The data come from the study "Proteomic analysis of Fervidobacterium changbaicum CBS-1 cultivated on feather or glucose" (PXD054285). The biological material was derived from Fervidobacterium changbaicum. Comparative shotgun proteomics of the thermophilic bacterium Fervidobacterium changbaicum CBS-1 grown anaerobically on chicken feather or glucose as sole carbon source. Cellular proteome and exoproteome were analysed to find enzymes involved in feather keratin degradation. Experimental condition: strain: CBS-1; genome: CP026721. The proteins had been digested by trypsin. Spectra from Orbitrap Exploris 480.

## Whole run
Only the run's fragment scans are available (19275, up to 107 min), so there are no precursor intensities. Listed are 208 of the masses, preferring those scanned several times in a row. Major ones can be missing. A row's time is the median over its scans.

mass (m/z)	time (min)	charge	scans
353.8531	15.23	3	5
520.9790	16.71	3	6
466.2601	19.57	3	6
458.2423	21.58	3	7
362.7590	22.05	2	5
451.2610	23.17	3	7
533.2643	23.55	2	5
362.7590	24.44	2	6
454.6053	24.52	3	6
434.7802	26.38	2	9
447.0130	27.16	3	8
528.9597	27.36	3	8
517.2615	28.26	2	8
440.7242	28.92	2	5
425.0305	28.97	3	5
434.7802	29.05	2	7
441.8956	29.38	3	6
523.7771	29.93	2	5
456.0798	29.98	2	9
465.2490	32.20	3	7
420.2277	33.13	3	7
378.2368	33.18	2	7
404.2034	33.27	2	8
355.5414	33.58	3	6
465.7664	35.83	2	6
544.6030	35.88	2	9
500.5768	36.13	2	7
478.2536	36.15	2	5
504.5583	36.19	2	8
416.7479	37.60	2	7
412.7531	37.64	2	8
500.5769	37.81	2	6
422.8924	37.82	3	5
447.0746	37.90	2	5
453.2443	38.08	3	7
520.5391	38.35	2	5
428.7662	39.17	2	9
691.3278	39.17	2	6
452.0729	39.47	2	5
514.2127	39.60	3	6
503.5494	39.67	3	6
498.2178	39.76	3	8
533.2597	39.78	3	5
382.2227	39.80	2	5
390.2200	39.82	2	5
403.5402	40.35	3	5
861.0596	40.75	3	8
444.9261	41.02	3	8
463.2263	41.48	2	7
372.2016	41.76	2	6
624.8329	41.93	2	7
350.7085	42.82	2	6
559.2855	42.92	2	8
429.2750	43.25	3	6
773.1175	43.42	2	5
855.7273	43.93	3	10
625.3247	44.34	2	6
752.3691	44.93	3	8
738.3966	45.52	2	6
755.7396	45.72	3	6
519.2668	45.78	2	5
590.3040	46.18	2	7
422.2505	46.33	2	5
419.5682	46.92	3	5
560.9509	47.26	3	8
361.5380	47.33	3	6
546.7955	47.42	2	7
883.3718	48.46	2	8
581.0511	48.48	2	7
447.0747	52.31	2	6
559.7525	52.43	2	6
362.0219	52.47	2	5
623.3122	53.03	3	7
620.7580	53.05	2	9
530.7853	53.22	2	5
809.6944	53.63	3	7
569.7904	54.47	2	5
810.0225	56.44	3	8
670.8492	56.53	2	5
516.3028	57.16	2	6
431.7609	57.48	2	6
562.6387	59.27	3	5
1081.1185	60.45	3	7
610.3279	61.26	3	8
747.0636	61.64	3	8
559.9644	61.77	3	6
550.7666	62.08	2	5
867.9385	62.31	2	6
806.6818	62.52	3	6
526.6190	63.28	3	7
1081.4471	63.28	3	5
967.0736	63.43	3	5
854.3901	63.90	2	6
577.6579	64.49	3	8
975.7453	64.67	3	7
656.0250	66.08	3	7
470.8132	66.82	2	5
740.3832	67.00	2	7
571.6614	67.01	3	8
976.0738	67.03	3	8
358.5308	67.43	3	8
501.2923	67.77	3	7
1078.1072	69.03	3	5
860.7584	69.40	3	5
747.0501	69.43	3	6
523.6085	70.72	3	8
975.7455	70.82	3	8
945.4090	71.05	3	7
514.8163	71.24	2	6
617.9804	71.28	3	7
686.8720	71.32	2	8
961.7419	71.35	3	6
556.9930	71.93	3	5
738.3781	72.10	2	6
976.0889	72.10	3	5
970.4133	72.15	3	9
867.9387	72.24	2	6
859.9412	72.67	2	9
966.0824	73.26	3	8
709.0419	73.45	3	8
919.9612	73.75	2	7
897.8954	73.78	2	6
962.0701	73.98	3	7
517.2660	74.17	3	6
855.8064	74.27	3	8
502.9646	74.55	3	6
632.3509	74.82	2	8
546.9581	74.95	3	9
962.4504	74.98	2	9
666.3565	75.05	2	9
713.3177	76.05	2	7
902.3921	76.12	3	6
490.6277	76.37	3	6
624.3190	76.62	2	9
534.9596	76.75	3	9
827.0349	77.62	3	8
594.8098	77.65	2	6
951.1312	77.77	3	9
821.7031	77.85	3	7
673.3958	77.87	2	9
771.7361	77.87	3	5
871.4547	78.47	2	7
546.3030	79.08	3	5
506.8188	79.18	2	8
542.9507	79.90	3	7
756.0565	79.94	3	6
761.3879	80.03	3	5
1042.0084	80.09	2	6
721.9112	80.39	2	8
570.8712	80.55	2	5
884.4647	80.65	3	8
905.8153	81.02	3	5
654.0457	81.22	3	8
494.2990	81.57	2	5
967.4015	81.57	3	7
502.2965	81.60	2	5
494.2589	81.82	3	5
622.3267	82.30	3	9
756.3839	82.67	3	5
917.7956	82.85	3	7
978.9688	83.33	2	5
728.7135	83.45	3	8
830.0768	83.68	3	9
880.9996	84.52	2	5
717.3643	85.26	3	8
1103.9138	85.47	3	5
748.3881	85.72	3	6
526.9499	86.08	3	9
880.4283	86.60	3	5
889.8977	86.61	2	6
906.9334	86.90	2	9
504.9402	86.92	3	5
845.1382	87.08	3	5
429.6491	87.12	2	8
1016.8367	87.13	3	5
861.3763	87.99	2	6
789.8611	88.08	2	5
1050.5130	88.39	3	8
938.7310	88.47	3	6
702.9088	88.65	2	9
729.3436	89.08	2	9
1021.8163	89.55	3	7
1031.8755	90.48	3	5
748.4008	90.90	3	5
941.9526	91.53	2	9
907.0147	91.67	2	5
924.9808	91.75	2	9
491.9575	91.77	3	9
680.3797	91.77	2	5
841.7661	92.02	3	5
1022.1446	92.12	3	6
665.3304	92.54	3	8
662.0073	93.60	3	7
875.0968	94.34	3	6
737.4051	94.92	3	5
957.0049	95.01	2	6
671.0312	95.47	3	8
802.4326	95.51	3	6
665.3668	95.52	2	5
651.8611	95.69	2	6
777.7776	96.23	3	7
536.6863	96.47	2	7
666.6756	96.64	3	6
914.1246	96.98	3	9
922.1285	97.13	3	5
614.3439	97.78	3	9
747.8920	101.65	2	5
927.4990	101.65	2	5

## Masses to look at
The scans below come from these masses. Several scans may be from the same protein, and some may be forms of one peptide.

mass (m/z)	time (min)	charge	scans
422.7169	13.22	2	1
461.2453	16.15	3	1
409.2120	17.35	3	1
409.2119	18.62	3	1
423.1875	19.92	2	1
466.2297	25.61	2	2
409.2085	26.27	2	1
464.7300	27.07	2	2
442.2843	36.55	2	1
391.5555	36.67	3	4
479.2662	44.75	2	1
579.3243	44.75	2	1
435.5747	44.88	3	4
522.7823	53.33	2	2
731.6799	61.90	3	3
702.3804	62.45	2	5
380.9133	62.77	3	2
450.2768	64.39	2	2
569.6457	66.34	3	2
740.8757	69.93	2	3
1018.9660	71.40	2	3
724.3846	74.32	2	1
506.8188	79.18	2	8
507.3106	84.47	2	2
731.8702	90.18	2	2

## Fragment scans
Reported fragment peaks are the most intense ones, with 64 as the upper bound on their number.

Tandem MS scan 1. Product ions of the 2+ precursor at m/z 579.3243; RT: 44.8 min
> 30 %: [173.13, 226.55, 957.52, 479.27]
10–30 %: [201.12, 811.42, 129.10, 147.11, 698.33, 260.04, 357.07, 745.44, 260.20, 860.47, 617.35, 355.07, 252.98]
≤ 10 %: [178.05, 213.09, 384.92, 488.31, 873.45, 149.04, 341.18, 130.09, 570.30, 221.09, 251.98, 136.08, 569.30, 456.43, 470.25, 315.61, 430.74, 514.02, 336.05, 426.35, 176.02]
Interpretation: TVPDKEVEIK
Estimated confidence: almost certain, 99%
From: Ig-like domain (Group 3) (CBS1_04245, A0ABX5QRR5)
Fragment assignments: y1-H2O+ 129.10 | y1-NH3+ 130.09 | y1+ 147.11 | a2+ 173.13 | b2+ 201.12 | internal-PD 213.09 | y2+ 260.20 | internal-PDK 341.18 | y7++ 430.74 | y8++ 479.27 | y4+ 488.31 | internal-PDKEV 569.30 | y5+ 617.35 | internal-PDKEVE 698.33 | y6+ 745.44 | y7+ 860.47 | y8+ 957.52

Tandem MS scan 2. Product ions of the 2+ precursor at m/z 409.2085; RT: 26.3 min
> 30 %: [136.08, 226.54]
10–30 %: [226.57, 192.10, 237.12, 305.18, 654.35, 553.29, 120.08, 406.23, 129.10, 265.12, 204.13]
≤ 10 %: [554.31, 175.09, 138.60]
Interpretation: YTFTTGK
Estimated confidence: almost certain, 99%
From: Ig-like domain (Group 3) (CBS1_04245, A0ABX5QRR5)
Fragment assignments: immonium F 120.08 | y1-H2O+ 129.10 | immonium Y 136.08 | y2+ 204.13 | a2+ 237.12 | b2+ 265.12 | y3+ 305.18 | y4+ 406.23 | y5+ 553.29 | y6+ 654.35

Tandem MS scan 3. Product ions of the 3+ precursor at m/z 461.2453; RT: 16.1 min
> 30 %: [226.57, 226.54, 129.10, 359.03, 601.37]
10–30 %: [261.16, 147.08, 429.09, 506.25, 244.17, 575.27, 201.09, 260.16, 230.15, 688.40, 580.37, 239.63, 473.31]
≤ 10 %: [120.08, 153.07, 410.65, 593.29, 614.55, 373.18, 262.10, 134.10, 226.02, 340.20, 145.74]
Interpretation: RWYSTSGATKPK
Estimated confidence: almost certain, 99%
From: Ig-like domain (Group 3) (CBS1_04245, A0ABX5QRR5)
Fragment assignments: y1-H2O+ 129.10 | y2+ 244.17 | y4+ 473.31 | b3+ 506.25 | b4-H2O+ 575.27 | b4+ 593.29 | y6+ 601.37 | y7+ 688.40

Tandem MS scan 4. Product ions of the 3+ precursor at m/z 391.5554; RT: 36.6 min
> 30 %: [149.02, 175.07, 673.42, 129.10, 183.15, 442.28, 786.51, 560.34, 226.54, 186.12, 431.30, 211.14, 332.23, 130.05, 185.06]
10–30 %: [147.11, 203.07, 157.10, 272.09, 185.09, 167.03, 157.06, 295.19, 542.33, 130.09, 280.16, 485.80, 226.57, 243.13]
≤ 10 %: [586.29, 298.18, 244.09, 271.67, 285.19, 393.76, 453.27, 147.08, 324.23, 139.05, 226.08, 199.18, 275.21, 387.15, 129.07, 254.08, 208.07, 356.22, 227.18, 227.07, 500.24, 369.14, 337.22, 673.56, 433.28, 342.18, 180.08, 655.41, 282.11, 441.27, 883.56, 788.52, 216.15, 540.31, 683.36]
Interpretation: DSSPLLEVGKK
Estimated confidence: almost certain, 99%
From: Ig-like domain (Group 3) (CBS1_04245, A0ABX5QRR5)
Fragment assignments: y1-H2O+ 129.10 | y1-NH3+ 130.09 | y1+ 147.11 | internal-VG 157.10 | a2+ 175.07 | internal-PL-CO 183.15 | b2-H2O+ 185.06 | internal-SP 185.09 | internal-GK 186.12 | internal-LL-CO 199.18 | b2+ 203.07 | internal-PL 211.14 | y4++ 216.15 | internal-LL 227.18 | internal-LE 243.13 | y5-H2O++ 271.67 | b3-H2O+ 272.09 | y2+ 275.21 | internal-SPL-H2O 280.16 | internal-VGK 285.19 | y8+++ 295.19 | internal-SPL 298.18 | internal-PLL 324.23 | y3+ 332.23 | y6++ 337.22 | internal-LLE 356.22 | b4-H2O+ 369.14 | b4+ 387.15 | y7++ 393.76 | y4+ 431.30 | y8-H2O++ 433.28 | y8++ 442.28 | internal-PLLE 453.27 | y9++ 485.80 | b5+ 500.24 | y5-H2O+ 542.33 | y5+ 560.34 | y6-H2O+ 655.41 | y6+ 673.42 | y7+ 786.51 | y8+ 883.56

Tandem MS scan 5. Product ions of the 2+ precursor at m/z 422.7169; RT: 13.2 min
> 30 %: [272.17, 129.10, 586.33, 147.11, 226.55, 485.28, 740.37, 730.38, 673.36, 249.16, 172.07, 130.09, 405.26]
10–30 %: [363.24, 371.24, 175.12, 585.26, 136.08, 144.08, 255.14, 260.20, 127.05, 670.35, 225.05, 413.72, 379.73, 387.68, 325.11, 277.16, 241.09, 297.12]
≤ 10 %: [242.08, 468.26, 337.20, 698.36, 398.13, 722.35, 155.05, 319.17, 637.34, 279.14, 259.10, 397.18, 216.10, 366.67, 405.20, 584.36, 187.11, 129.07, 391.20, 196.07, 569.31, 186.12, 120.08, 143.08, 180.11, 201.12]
Interpretation: NGSTNVPR
Estimated confidence: almost certain, 99%
From: Ig-like domain (Group 3) (CBS1_04245, A0ABX5QRR5)
Fragment assignments: a2+ 144.08 | b2-NH3+ 155.05 | b2+ 172.07 | y1+ 175.12 | internal-TN 216.10 | b3-H2O+ 241.09 | b3-NH3+ 242.08 | y2-NH3+ 255.14 | b3+ 259.10 | y2+ 272.17 | y3+ 371.24 | y4-NH3+ 468.26 | y4+ 485.28 | y5-NH3+ 569.31 | y5+ 586.33 | y6+ 673.36 | y7+ 730.38

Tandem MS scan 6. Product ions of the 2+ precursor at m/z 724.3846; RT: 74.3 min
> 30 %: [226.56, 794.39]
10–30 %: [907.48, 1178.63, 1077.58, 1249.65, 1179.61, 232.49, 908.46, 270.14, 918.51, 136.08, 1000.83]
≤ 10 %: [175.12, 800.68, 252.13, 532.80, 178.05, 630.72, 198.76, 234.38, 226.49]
Interpretation: TPATGIIPYMVQ(deam)R
Estimated confidence: highly likely, 90%
From: Ig-like domain (Group 3) (CBS1_04245, A0ABX5QRR5)
Fragment assignments: immonium Y 136.08 | y1+ 175.12 | b3-H2O+ 252.13 | y6+ 794.39 | y7+ 907.48 | y9+ 1077.58 | y10+ 1178.63

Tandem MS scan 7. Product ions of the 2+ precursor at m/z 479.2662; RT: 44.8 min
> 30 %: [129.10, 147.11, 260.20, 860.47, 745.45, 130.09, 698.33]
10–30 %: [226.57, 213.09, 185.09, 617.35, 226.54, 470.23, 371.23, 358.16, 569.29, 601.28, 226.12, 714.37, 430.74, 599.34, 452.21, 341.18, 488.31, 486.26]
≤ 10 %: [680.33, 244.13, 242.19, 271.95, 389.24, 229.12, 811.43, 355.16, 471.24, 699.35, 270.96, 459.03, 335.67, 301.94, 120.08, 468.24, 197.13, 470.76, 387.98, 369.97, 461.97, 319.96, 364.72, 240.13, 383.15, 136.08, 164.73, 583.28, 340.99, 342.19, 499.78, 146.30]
Compared with scan 1, the neutral mass is about 200.12 Da lighter. Shared peaks include that scan's y1+, y2+, y4+, y5+, y6+, y7+ and y7++.
Interpretation: PDKEVEIK
Estimated confidence: almost certain, 99%
From: Ig-like domain (Group 3) (CBS1_04245, A0ABX5QRR5)
Fragment assignments: y1-H2O+ 129.10 | y1-NH3+ 130.09 | y1+ 147.11 | a2+ 185.09 | b2+ 213.09 | internal-EV 229.12 | y2-H2O+ 242.19 | internal-DK 244.13 | y2+ 260.20 | b3+ 341.18 | internal-EVE 358.16 | y6-NH3++ 364.72 | y3-H2O+ 371.23 | y3+ 389.24 | y7++ 430.74 | b4-H2O+ 452.21 | b4+ 470.23 | internal-KEVE 486.26 | y4+ 488.31 | b5+ 569.29 | y5-H2O+ 599.34 | y5+ 617.35 | b6-H2O+ 680.33 | b6+ 698.33 | y6+ 745.45 | y7+ 860.47

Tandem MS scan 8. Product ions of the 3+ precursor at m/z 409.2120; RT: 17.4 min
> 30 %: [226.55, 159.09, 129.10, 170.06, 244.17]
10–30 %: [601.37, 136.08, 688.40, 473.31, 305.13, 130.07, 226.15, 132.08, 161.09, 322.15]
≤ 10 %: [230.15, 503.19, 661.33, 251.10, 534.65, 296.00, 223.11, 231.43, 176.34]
Compared with scan 3, the neutral mass is about 156.10 Da lighter. Recurring here: that scan's y2+, y4+, y6+ and y7+.
Interpretation: WYSTSGATKPK
Estimated confidence: highly likely, 90%
From: Ig-like domain (Group 3) (CBS1_04245, A0ABX5QRR5)
Fragment assignments: y1-H2O+ 129.10 | immonium Y 136.08 | immonium W 159.09 | y2-H2O+ 226.15 | y2+ 244.17 | a2+ 322.15 | y4+ 473.31 | y6+ 601.37 | y7+ 688.40

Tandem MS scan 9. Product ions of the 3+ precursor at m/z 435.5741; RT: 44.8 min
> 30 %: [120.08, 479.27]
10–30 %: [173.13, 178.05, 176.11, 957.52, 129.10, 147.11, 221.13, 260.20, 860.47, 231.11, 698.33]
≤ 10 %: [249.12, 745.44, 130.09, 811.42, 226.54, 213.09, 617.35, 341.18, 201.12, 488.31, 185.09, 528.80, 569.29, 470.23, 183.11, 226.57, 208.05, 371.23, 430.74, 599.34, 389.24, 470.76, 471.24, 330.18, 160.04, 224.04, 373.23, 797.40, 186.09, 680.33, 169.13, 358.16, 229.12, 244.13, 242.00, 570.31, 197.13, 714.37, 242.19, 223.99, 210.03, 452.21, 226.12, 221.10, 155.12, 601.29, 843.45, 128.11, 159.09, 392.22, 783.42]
Against scan 1, the neutral mass is about 147.07 Da heavier. Shared peaks include scan 1's y2+, y4+, y5+, y6+, y7+, y7++, y8+ and y8++.
Interpretation: FTVPDKEVEIK
Estimated confidence: almost certain, 99%
From: Ig-like domain (Group 3) (CBS1_04245, A0ABX5QRR5)
Fragment assignments: immonium F 120.08 | y1-H2O+ 129.10 | y1-NH3+ 130.09 | y1+ 147.11 | internal-VP-CO 169.13 | internal-TV-CO 173.13 | internal-TV-H2O 183.11 | internal-PD-CO 185.09 | internal-VP 197.13 | internal-TV 201.12 | internal-PD 213.09 | a2+ 221.13 | internal-EV 229.12 | b2-H2O+ 231.11 | y2-H2O+ 242.19 | internal-DK 244.13 | b2+ 249.12 | y2+ 260.20 | b3-H2O+ 330.18 | internal-PDK 341.18 | internal-EVE 358.16 | y3-H2O+ 371.23 | y6++ 373.23 | y3+ 389.24 | y7++ 430.74 | y8++ 479.27 | y4+ 488.31 | y9++ 528.80 | internal-PDKEV 569.29 | y5-H2O+ 599.34 | y5+ 617.35 | internal-PDKEVE 698.33 | y6+ 745.44 | y7-NH3+ 843.45 | y7+ 860.47 | y8+ 957.52

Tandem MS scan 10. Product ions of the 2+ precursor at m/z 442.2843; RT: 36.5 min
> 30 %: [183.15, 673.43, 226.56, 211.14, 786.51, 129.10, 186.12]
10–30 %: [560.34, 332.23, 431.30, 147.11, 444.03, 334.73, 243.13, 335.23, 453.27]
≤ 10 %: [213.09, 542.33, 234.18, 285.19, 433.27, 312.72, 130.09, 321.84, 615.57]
Compared with scan 4, the neutral mass is about 289.09 Da lighter. The peaks in common include scan 4's y1+, y3+, y4+, y5+, y6+ and y7+. Moved by the same mass: scan 4's b5+ to 211.14 (b2+ here).
Interpretation: PLLEVGKK
Estimated confidence: almost certain, 99%
From: Ig-like domain (Group 3) (CBS1_04245, A0ABX5QRR5)
Fragment assignments: y1-H2O+ 129.10 | y1-NH3+ 130.09 | y1+ 147.11 | a2+ 183.15 | internal-GK 186.12 | b2+ 211.14 | internal-LE 243.13 | y3+ 332.23 | y4+ 431.30 | parent-H2O++ 433.27 | b4+ 453.27 | y5-H2O+ 542.33 | y5+ 560.34 | y6+ 673.43 | y7+ 786.51

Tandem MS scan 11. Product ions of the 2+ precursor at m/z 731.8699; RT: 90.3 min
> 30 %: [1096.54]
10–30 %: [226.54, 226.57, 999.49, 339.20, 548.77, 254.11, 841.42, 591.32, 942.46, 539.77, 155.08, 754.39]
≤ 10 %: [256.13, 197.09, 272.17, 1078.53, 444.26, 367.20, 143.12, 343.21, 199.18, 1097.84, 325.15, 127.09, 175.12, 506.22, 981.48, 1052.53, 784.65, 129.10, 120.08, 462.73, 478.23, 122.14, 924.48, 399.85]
Interpretation: VN(-nh3)GIPGTSYFTAPR
Estimated confidence: more likely than not, 75%
From: Ig-like domain (Group 3) (CBS1_04245, A0ABX5QRR5), if the peptide is right
Fragment assignments: immonium F 120.08 | internal-PG-CO 127.09 | internal-PG 155.08 | y1+ 175.12 | b2+ 197.09 | b3+ 254.11 | internal-PGT 256.13 | y2+ 272.17 | a4+ 339.20 | y3+ 343.21 | b4+ 367.20 | y4+ 444.26 | y8-H2O++ 462.73 | internal-PGTSY 506.22 | y10-H2O++ 539.77 | y10++ 548.77 | y5+ 591.32 | y6+ 754.39 | y7+ 841.42 | y8+ 942.46 | y9-H2O+ 981.48 | y9+ 999.49 | y10-H2O+ 1078.53 | y10+ 1096.54

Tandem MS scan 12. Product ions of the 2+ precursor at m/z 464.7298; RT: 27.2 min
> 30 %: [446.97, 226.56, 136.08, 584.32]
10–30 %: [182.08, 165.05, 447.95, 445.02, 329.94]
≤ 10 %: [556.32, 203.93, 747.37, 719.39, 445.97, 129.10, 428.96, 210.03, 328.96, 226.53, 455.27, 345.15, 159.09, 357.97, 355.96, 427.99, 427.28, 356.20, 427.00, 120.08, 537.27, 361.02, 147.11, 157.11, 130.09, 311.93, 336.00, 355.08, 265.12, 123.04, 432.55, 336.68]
Interpretation: RQAVEYY
Estimated confidence: highly likely, 90%
From: Ig-like domain (Group 3) (CBS1_04245, A0ABX5QRR5)
Fragment assignments: immonium Y 136.08 | y1+ 182.08 | y2+ 345.15 | b3+ 356.20 | a4+ 427.28 | b4+ 455.27 | a5+ 556.32 | b5+ 584.32 | a6+ 719.39 | b6+ 747.37

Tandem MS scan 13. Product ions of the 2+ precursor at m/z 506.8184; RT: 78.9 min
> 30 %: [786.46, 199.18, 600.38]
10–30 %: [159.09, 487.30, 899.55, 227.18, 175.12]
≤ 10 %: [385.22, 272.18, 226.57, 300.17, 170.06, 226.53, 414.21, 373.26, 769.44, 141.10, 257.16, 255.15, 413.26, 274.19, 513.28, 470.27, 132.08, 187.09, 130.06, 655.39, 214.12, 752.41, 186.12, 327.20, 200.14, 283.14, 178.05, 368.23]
Interpretation: IIWLNVVR
Estimated confidence: almost certain, 99%
From: Ig-like domain (Group 3) (CBS1_04245, A0ABX5QRR5)
Fragment assignments: immonium W 159.09 | y1+ 175.12 | internal-NV-CO 186.12 | a2+ 199.18 | internal-NV 214.12 | b2+ 227.18 | y2-NH3+ 257.16 | internal-IW-CO 272.18 | y2+ 274.19 | internal-IW 300.17 | internal-LNV 327.20 | y3+ 373.26 | y6-NH3++ 385.22 | b3+ 413.26 | internal-WLN 414.21 | y4-NH3+ 470.27 | y4+ 487.30 | internal-WLNV 513.28 | y5+ 600.38 | y6-NH3+ 769.44 | y6+ 786.46 | y7+ 899.55

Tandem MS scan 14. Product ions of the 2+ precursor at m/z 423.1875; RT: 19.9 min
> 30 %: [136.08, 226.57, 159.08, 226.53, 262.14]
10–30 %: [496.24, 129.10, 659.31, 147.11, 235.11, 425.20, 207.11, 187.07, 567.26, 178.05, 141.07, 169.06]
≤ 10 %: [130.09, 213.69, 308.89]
Interpretation: DAYAYDK
Estimated confidence: almost certain, 99%
From: Ig-like domain (Group 3) (CBS1_04245, A0ABX5QRR5)
Fragment assignments: y1-H2O+ 129.10 | y1-NH3+ 130.09 | immonium Y 136.08 | y1+ 147.11 | a2+ 159.08 | b2-H2O+ 169.06 | b2+ 187.07 | internal-AY-CO 207.11 | internal-AY 235.11 | y2+ 262.14 | y3+ 425.20 | y4+ 496.24 | y5+ 659.31

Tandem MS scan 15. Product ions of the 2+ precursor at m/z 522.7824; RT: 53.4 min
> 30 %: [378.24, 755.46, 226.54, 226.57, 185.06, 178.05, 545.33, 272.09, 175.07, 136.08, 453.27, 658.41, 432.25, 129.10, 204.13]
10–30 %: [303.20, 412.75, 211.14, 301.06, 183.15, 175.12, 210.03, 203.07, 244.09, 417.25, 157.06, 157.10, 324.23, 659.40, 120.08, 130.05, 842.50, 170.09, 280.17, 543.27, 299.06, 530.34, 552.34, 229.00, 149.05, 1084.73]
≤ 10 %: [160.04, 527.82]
Relative to scan 4, the neutral mass is about 128.09 Da lighter. The peaks in common include that scan's b2+. Moved by the same mass: that scan's y3+ to 204.13 (y2+ here), y4+ to 303.20 (y3+ here), y5+ to 432.25 (y4+ here), y6+ to 545.33 (y5+ here), y7+ to 658.41 (y6+ here).
Interpretation: DSSPLLEVGK
Estimated confidence: almost certain, 99%
From: Ig-like domain (Group 3) (CBS1_04245, A0ABX5QRR5)
Fragment assignments: y1-H2O+ 129.10 | internal-VG 157.10 | a2+ 175.07 | internal-PL-CO 183.15 | b2-H2O+ 185.06 | b2+ 203.07 | y2+ 204.13 | internal-PL 211.14 | b3-H2O+ 272.09 | y3+ 303.20 | internal-PLL 324.23 | y7++ 378.24 | y8-H2O++ 412.75 | y4+ 432.25 | internal-PLLE 453.27 | y5+ 545.33 | internal-PLLEV 552.34 | y6+ 658.41 | y7+ 755.46 | y8+ 842.50

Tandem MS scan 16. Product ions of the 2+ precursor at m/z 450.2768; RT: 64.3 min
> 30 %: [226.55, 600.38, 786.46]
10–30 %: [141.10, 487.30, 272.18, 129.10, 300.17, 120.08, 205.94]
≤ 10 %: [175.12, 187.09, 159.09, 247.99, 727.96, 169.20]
Relative to scan 13, this peptide measures about 113.08 Da lighter. Shared peaks include that scan's y1+, y4+, y5+ and y6+. Moved by the same mass: scan 13's b3+ to 300.17 (b2+ here).
Interpretation: IWLNVVR
Estimated confidence: almost certain, 99%
From: Ig-like domain (Group 3) (CBS1_04245, A0ABX5QRR5)
Fragment assignments: immonium W 159.09 | y1+ 175.12 | a2+ 272.18 | b2+ 300.17 | y4+ 487.30 | y5+ 600.38 | y6+ 786.46

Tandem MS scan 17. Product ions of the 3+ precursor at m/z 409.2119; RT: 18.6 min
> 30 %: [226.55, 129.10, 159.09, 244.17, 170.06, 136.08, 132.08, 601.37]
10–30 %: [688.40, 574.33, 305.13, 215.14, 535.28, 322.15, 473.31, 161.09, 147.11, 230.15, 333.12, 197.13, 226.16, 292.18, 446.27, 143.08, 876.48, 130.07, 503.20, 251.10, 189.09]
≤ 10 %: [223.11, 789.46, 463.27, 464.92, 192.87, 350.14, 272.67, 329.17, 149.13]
The same precursor as scan 8. The peaks in common include scan 8's y2+, y4+, y6+ and y7+.
Interpretation: WYSTSGATKPK
Estimated confidence: almost certain, 99%
From: Ig-like domain (Group 3) (CBS1_04245, A0ABX5QRR5)
Fragment assignments: y1-H2O+ 129.10 | immonium Y 136.08 | y1+ 147.11 | immonium W 159.09 | y2-H2O+ 226.16 | y2+ 244.17 | y5++ 272.67 | y6-H2O++ 292.18 | a2+ 322.15 | b2+ 350.14 | y4+ 473.31 | y6+ 601.37 | y7+ 688.40 | y8+ 789.46 | y9+ 876.48

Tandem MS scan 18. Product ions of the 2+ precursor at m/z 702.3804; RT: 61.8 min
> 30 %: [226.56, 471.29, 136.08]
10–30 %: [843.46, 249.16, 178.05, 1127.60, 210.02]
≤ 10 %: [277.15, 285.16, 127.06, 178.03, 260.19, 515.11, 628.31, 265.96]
Interpretation: IYNGLGLSDPNLK
Estimated confidence: highly likely, 90%
From: Ig-like domain (Group 3) (CBS1_04245, A0ABX5QRR5)
Fragment assignments: immonium Y 136.08 | a2+ 249.16 | y2+ 260.19 | b2+ 277.15 | internal-NGL 285.16 | y4+ 471.29 | y8+ 843.46 | y11+ 1127.60

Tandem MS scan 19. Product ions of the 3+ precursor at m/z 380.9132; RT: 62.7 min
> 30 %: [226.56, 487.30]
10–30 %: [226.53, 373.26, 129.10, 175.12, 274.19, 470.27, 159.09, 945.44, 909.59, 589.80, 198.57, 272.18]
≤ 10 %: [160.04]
Compared with scan 13, the neutral mass is about 128.10 Da heavier. The peaks in common include scan 13's y1+, y2+, y3+ and y4+.
Interpretation: KIIWLNVVR
Estimated confidence: almost certain, 99%
From: Ig-like domain (Group 3) (CBS1_04245, A0ABX5QRR5)
Fragment assignments: immonium W 159.09 | y1+ 175.12 | y2+ 274.19 | y3+ 373.26 | y4-NH3+ 470.27 | y4+ 487.30

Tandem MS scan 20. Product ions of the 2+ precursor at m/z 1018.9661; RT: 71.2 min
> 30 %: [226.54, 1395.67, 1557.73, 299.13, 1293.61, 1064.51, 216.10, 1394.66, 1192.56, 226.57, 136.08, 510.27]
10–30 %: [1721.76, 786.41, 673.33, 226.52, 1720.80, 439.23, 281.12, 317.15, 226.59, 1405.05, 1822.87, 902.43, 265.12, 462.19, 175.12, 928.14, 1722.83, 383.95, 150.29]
Interpretation: NTTYYTTQYDLYAYTR
Estimated confidence: almost certain, 99%
From: Ig-like domain (Group 3) (CBS1_04245, A0ABX5QRR5)
Fragment assignments: immonium Y 136.08 | y1+ 175.12 | b2+ 216.10 | internal-TY 265.12 | b3-H2O+ 299.13 | b3+ 317.15 | y3+ 439.23 | b4-H2O+ 462.19 | y4+ 510.27 | y5+ 673.33 | y6+ 786.41 | y14-H2O++ 902.43 | y8+ 1064.51 | y9+ 1192.56 | y10+ 1293.61 | y11+ 1394.66 | y11+ isotope 1395.67 | y12+ 1557.73 | y13+ 1720.80

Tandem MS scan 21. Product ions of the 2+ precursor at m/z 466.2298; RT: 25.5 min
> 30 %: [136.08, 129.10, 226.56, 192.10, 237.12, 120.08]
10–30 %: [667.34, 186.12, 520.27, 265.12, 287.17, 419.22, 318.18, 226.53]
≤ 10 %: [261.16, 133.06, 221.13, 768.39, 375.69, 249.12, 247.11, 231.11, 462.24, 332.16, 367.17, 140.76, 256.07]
Relative to scan 2, the neutral mass is about 114.04 Da heavier. Shared peaks include scan 2's b2+. Moved by the same mass: that scan's y2+ to 318.18 (y3+ here), y3+ to 419.22 (y4+ here), y4+ to 520.27 (y5+ here), y5+ to 667.34 (y6+ here), y6+ to 768.39 (y7+ here).
Interpretation: YTFTTGKN
Estimated confidence: almost certain, 99%
From: Ig-like domain (Group 3) (CBS1_04245, A0ABX5QRR5)
Fragment assignments: immonium F 120.08 | y1+ 133.06 | immonium Y 136.08 | internal-GK 186.12 | internal-TF-CO 221.13 | internal-TF-H2O 231.11 | a2+ 237.12 | b2-H2O+ 247.11 | internal-TF 249.12 | y2+ 261.16 | b2+ 265.12 | internal-TGK 287.17 | y3+ 318.18 | y7-H2O++ 375.69 | y4+ 419.22 | y5+ 520.27 | y6+ 667.34 | y7+ 768.39

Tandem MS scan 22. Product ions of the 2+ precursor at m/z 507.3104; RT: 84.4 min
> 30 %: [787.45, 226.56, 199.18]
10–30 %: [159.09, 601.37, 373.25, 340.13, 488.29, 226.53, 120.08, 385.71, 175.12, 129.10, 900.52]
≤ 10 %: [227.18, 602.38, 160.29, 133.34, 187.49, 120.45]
Relative to scan 13, the neutral mass is about 0.98 Da heavier. The peaks in common include that scan's b2+, y1+ and y3+. Moved by the same mass: that scan's y4+ to 488.29, y5+ to 601.37, y6+ to 787.45.
Interpretation: IIWLN(deam)VVR
Estimated confidence: almost certain, 99%
From: Ig-like domain (Group 3) (CBS1_04245, A0ABX5QRR5)
Fragment assignments: immonium W 159.09 | y1+ 175.12 | a2+ 199.18 | b2+ 227.18 | y3+ 373.25 | y6-NH3++ 385.71 | y4+ 488.29 | y5+ 601.37 | y6+ 787.45

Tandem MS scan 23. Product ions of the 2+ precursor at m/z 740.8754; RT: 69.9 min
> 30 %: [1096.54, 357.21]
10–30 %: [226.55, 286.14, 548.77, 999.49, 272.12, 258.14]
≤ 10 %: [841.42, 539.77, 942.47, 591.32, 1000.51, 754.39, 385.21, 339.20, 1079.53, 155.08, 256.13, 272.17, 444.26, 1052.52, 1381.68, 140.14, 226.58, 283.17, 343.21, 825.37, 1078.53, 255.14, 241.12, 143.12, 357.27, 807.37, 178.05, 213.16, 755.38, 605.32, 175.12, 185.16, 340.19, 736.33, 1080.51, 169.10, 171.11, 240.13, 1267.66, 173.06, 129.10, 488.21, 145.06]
Interpretation: VN(deam)GIPGTSYFTAPR
Estimated confidence: almost certain, 98%
From: Ig-like domain (Group 3) (CBS1_04245, A0ABX5QRR5)
Fragment assignments: internal-GI-CO 143.12 | internal-N(deam)G-CO 145.06 | internal-PG 155.08 | internal-AP 169.10 | internal-GI 171.11 | internal-N(deam)G 173.06 | y1+ 175.12 | y2-NH3+ 255.14 | internal-PGT 256.13 | b3+ 272.12 | y2+ 272.17 | internal-N(deam)GI 286.14 | y3+ 343.21 | a4+ 357.21 | b4+ 385.21 | y4+ 444.26 | y10-H2O++ 539.77 | y10++ 548.77 | y5+ 591.32 | y11++ 605.32 | y6+ 754.39 | y7+ 841.42 | y8+ 942.47 | y9+ 999.49 | y10-H2O+ 1078.53 | y10-NH3+ 1079.53 | y10+ 1096.54 | y13+ 1381.68

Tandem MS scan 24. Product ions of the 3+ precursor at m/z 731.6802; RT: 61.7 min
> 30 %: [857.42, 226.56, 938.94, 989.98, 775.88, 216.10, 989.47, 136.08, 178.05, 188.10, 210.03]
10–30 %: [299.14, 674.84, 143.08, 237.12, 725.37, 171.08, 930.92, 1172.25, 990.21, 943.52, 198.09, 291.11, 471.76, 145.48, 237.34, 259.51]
Interpretation: NTTYYTTQYDLYAYTRR
Estimated confidence: highly likely, 90%
From: Ig-like domain (Group 3) (CBS1_04245, A0ABX5QRR5)
Fragment assignments: immonium Y 136.08 | a2+ 188.10 | b2-H2O+ 198.09 | b2+ 216.10 | b3-H2O+ 299.14 | y7++ 471.76 | y10++ 674.84 | y11++ 725.37 | y12++ 775.88 | y13++ 857.42 | y14++ 938.94 | y15++ 989.47 | y15++ isotope 989.98

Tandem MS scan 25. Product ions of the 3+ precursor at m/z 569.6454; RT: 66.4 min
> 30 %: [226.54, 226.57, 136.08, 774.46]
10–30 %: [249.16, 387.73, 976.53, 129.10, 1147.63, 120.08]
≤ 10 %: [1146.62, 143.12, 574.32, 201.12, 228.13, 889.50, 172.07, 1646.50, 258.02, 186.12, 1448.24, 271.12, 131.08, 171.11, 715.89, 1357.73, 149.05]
Interpretation: IYNGLGLSDPNLKFR
Estimated confidence: highly likely, 90%
From: Ig-like domain (Group 3) (CBS1_04245, A0ABX5QRR5)
Fragment assignments: immonium F 120.08 | immonium Y 136.08 | internal-GLG 228.13 | a2+ 249.16 | y6++ 387.73 | y13++ 715.89 | y6+ 774.46 | y7+ 889.50 | y8+ 976.53 | y10+ 1146.62

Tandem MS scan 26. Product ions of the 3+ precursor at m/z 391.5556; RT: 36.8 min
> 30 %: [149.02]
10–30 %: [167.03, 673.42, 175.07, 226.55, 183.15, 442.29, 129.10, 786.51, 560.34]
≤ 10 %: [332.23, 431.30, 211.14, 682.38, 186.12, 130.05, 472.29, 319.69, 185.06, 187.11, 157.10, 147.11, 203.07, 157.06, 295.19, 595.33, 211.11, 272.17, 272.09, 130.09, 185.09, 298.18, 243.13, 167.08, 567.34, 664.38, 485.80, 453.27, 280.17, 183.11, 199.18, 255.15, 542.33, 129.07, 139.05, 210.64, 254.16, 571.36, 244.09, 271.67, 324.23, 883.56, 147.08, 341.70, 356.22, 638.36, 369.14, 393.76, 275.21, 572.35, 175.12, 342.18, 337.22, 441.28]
Same precursor as scan 4 and at about the same time. Shared peaks include scan 4's y6+, y6++, y7+, y7++, y8+, y8++, y8+++ and y9++.
Interpretation: DSSPLLEVGKK
Estimated confidence: almost certain, 99%
From: Ig-like domain (Group 3) (CBS1_04245, A0ABX5QRR5)
Fragment assignments: y1-H2O+ 129.10 | y1-NH3+ 130.09 | y1+ 147.11 | a2+ 175.07 | b2-H2O+ 185.06 | b2+ 203.07 | y5-H2O++ 271.67 | b3-H2O+ 272.09 | y2+ 275.21 | internal-SPL-H2O 280.17 | y8+++ 295.19 | internal-SPL 298.18 | internal-PLL 324.23 | y3+ 332.23 | y6++ 337.22 | internal-LLE 356.22 | b4-H2O+ 369.14 | y7++ 393.76 | y4+ 431.30 | y8++ 442.29 | internal-PLLE 453.27 | y9++ 485.80 | y5-H2O+ 542.33 | y5+ 560.34 | y6+ 673.42 | y7+ 786.51 | y8+ 883.56

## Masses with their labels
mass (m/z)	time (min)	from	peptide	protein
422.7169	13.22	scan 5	NGSTNVPR	Ig-like domain (Group 3) (A0ABX5QRR5)
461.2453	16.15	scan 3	RWYSTSGATKPK	Ig-like domain (Group 3) (A0ABX5QRR5)
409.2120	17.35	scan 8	WYSTSGATKPK	Ig-like domain (Group 3) (A0ABX5QRR5)
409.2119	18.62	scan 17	WYSTSGATKPK	Ig-like domain (Group 3) (A0ABX5QRR5)
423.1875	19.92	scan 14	DAYAYDK	Ig-like domain (Group 3) (A0ABX5QRR5)
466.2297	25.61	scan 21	YTFTTGKN	Ig-like domain (Group 3) (A0ABX5QRR5)
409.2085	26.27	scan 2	YTFTTGK	Ig-like domain (Group 3) (A0ABX5QRR5)
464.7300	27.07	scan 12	RQAVEYY	Ig-like domain (Group 3) (A0ABX5QRR5)
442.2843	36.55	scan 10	PLLEVGKK	Ig-like domain (Group 3) (A0ABX5QRR5)
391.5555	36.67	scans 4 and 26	DSSPLLEVGKK	Ig-like domain (Group 3) (A0ABX5QRR5)
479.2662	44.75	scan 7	PDKEVEIK	Ig-like domain (Group 3) (A0ABX5QRR5)
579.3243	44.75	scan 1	TVPDKEVEIK	Ig-like domain (Group 3) (A0ABX5QRR5)
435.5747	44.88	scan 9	FTVPDKEVEIK	Ig-like domain (Group 3) (A0ABX5QRR5)
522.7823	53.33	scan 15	DSSPLLEVGK	Ig-like domain (Group 3) (A0ABX5QRR5)
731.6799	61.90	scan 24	NTTYYTTQYDLYAYTRR	Ig-like domain (Group 3) (A0ABX5QRR5)
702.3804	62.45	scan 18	IYNGLGLSDPNLK	Ig-like domain (Group 3) (A0ABX5QRR5)
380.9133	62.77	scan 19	KIIWLNVVR	Ig-like domain (Group 3) (A0ABX5QRR5)
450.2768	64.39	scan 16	IWLNVVR	Ig-like domain (Group 3) (A0ABX5QRR5)
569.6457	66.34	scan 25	IYNGLGLSDPNLKFR	Ig-like domain (Group 3) (A0ABX5QRR5)
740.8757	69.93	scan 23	VN(deam)GIPGTSYFTAPR	Ig-like domain (Group 3) (A0ABX5QRR5)
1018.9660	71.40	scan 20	NTTYYTTQYDLYAYTR	Ig-like domain (Group 3) (A0ABX5QRR5)
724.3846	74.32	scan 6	TPATGIIPYMVQ(deam)R	Ig-like domain (Group 3) (A0ABX5QRR5)
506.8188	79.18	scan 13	IIWLNVVR	Ig-like domain (Group 3) (A0ABX5QRR5)
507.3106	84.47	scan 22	IIWLN(deam)VVR	Ig-like domain (Group 3) (A0ABX5QRR5)
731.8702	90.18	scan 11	VN(-nh3)GIPGTSYFTAPR (uncertain)	Ig-like domain (Group 3) (A0ABX5QRR5), if the peptide is right

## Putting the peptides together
- Scans 1, 2, 3, 4, 5, 6, 7, 8, 9, 10, 12, 13, 14, 15, 16, 17, 18, 19, 20, 21, 22, 23, 24, 25 and 26: 22 peptides of Ig-like domain (Group 3) (CBS1_04245, A0ABX5QRR5). These scans cover residues 266-279, 317-361, 400-411, 439-449, 486-493, 550-560, 583-589, 608-622 and 649-656 of its 656 residues. Scan 11 may belong here too.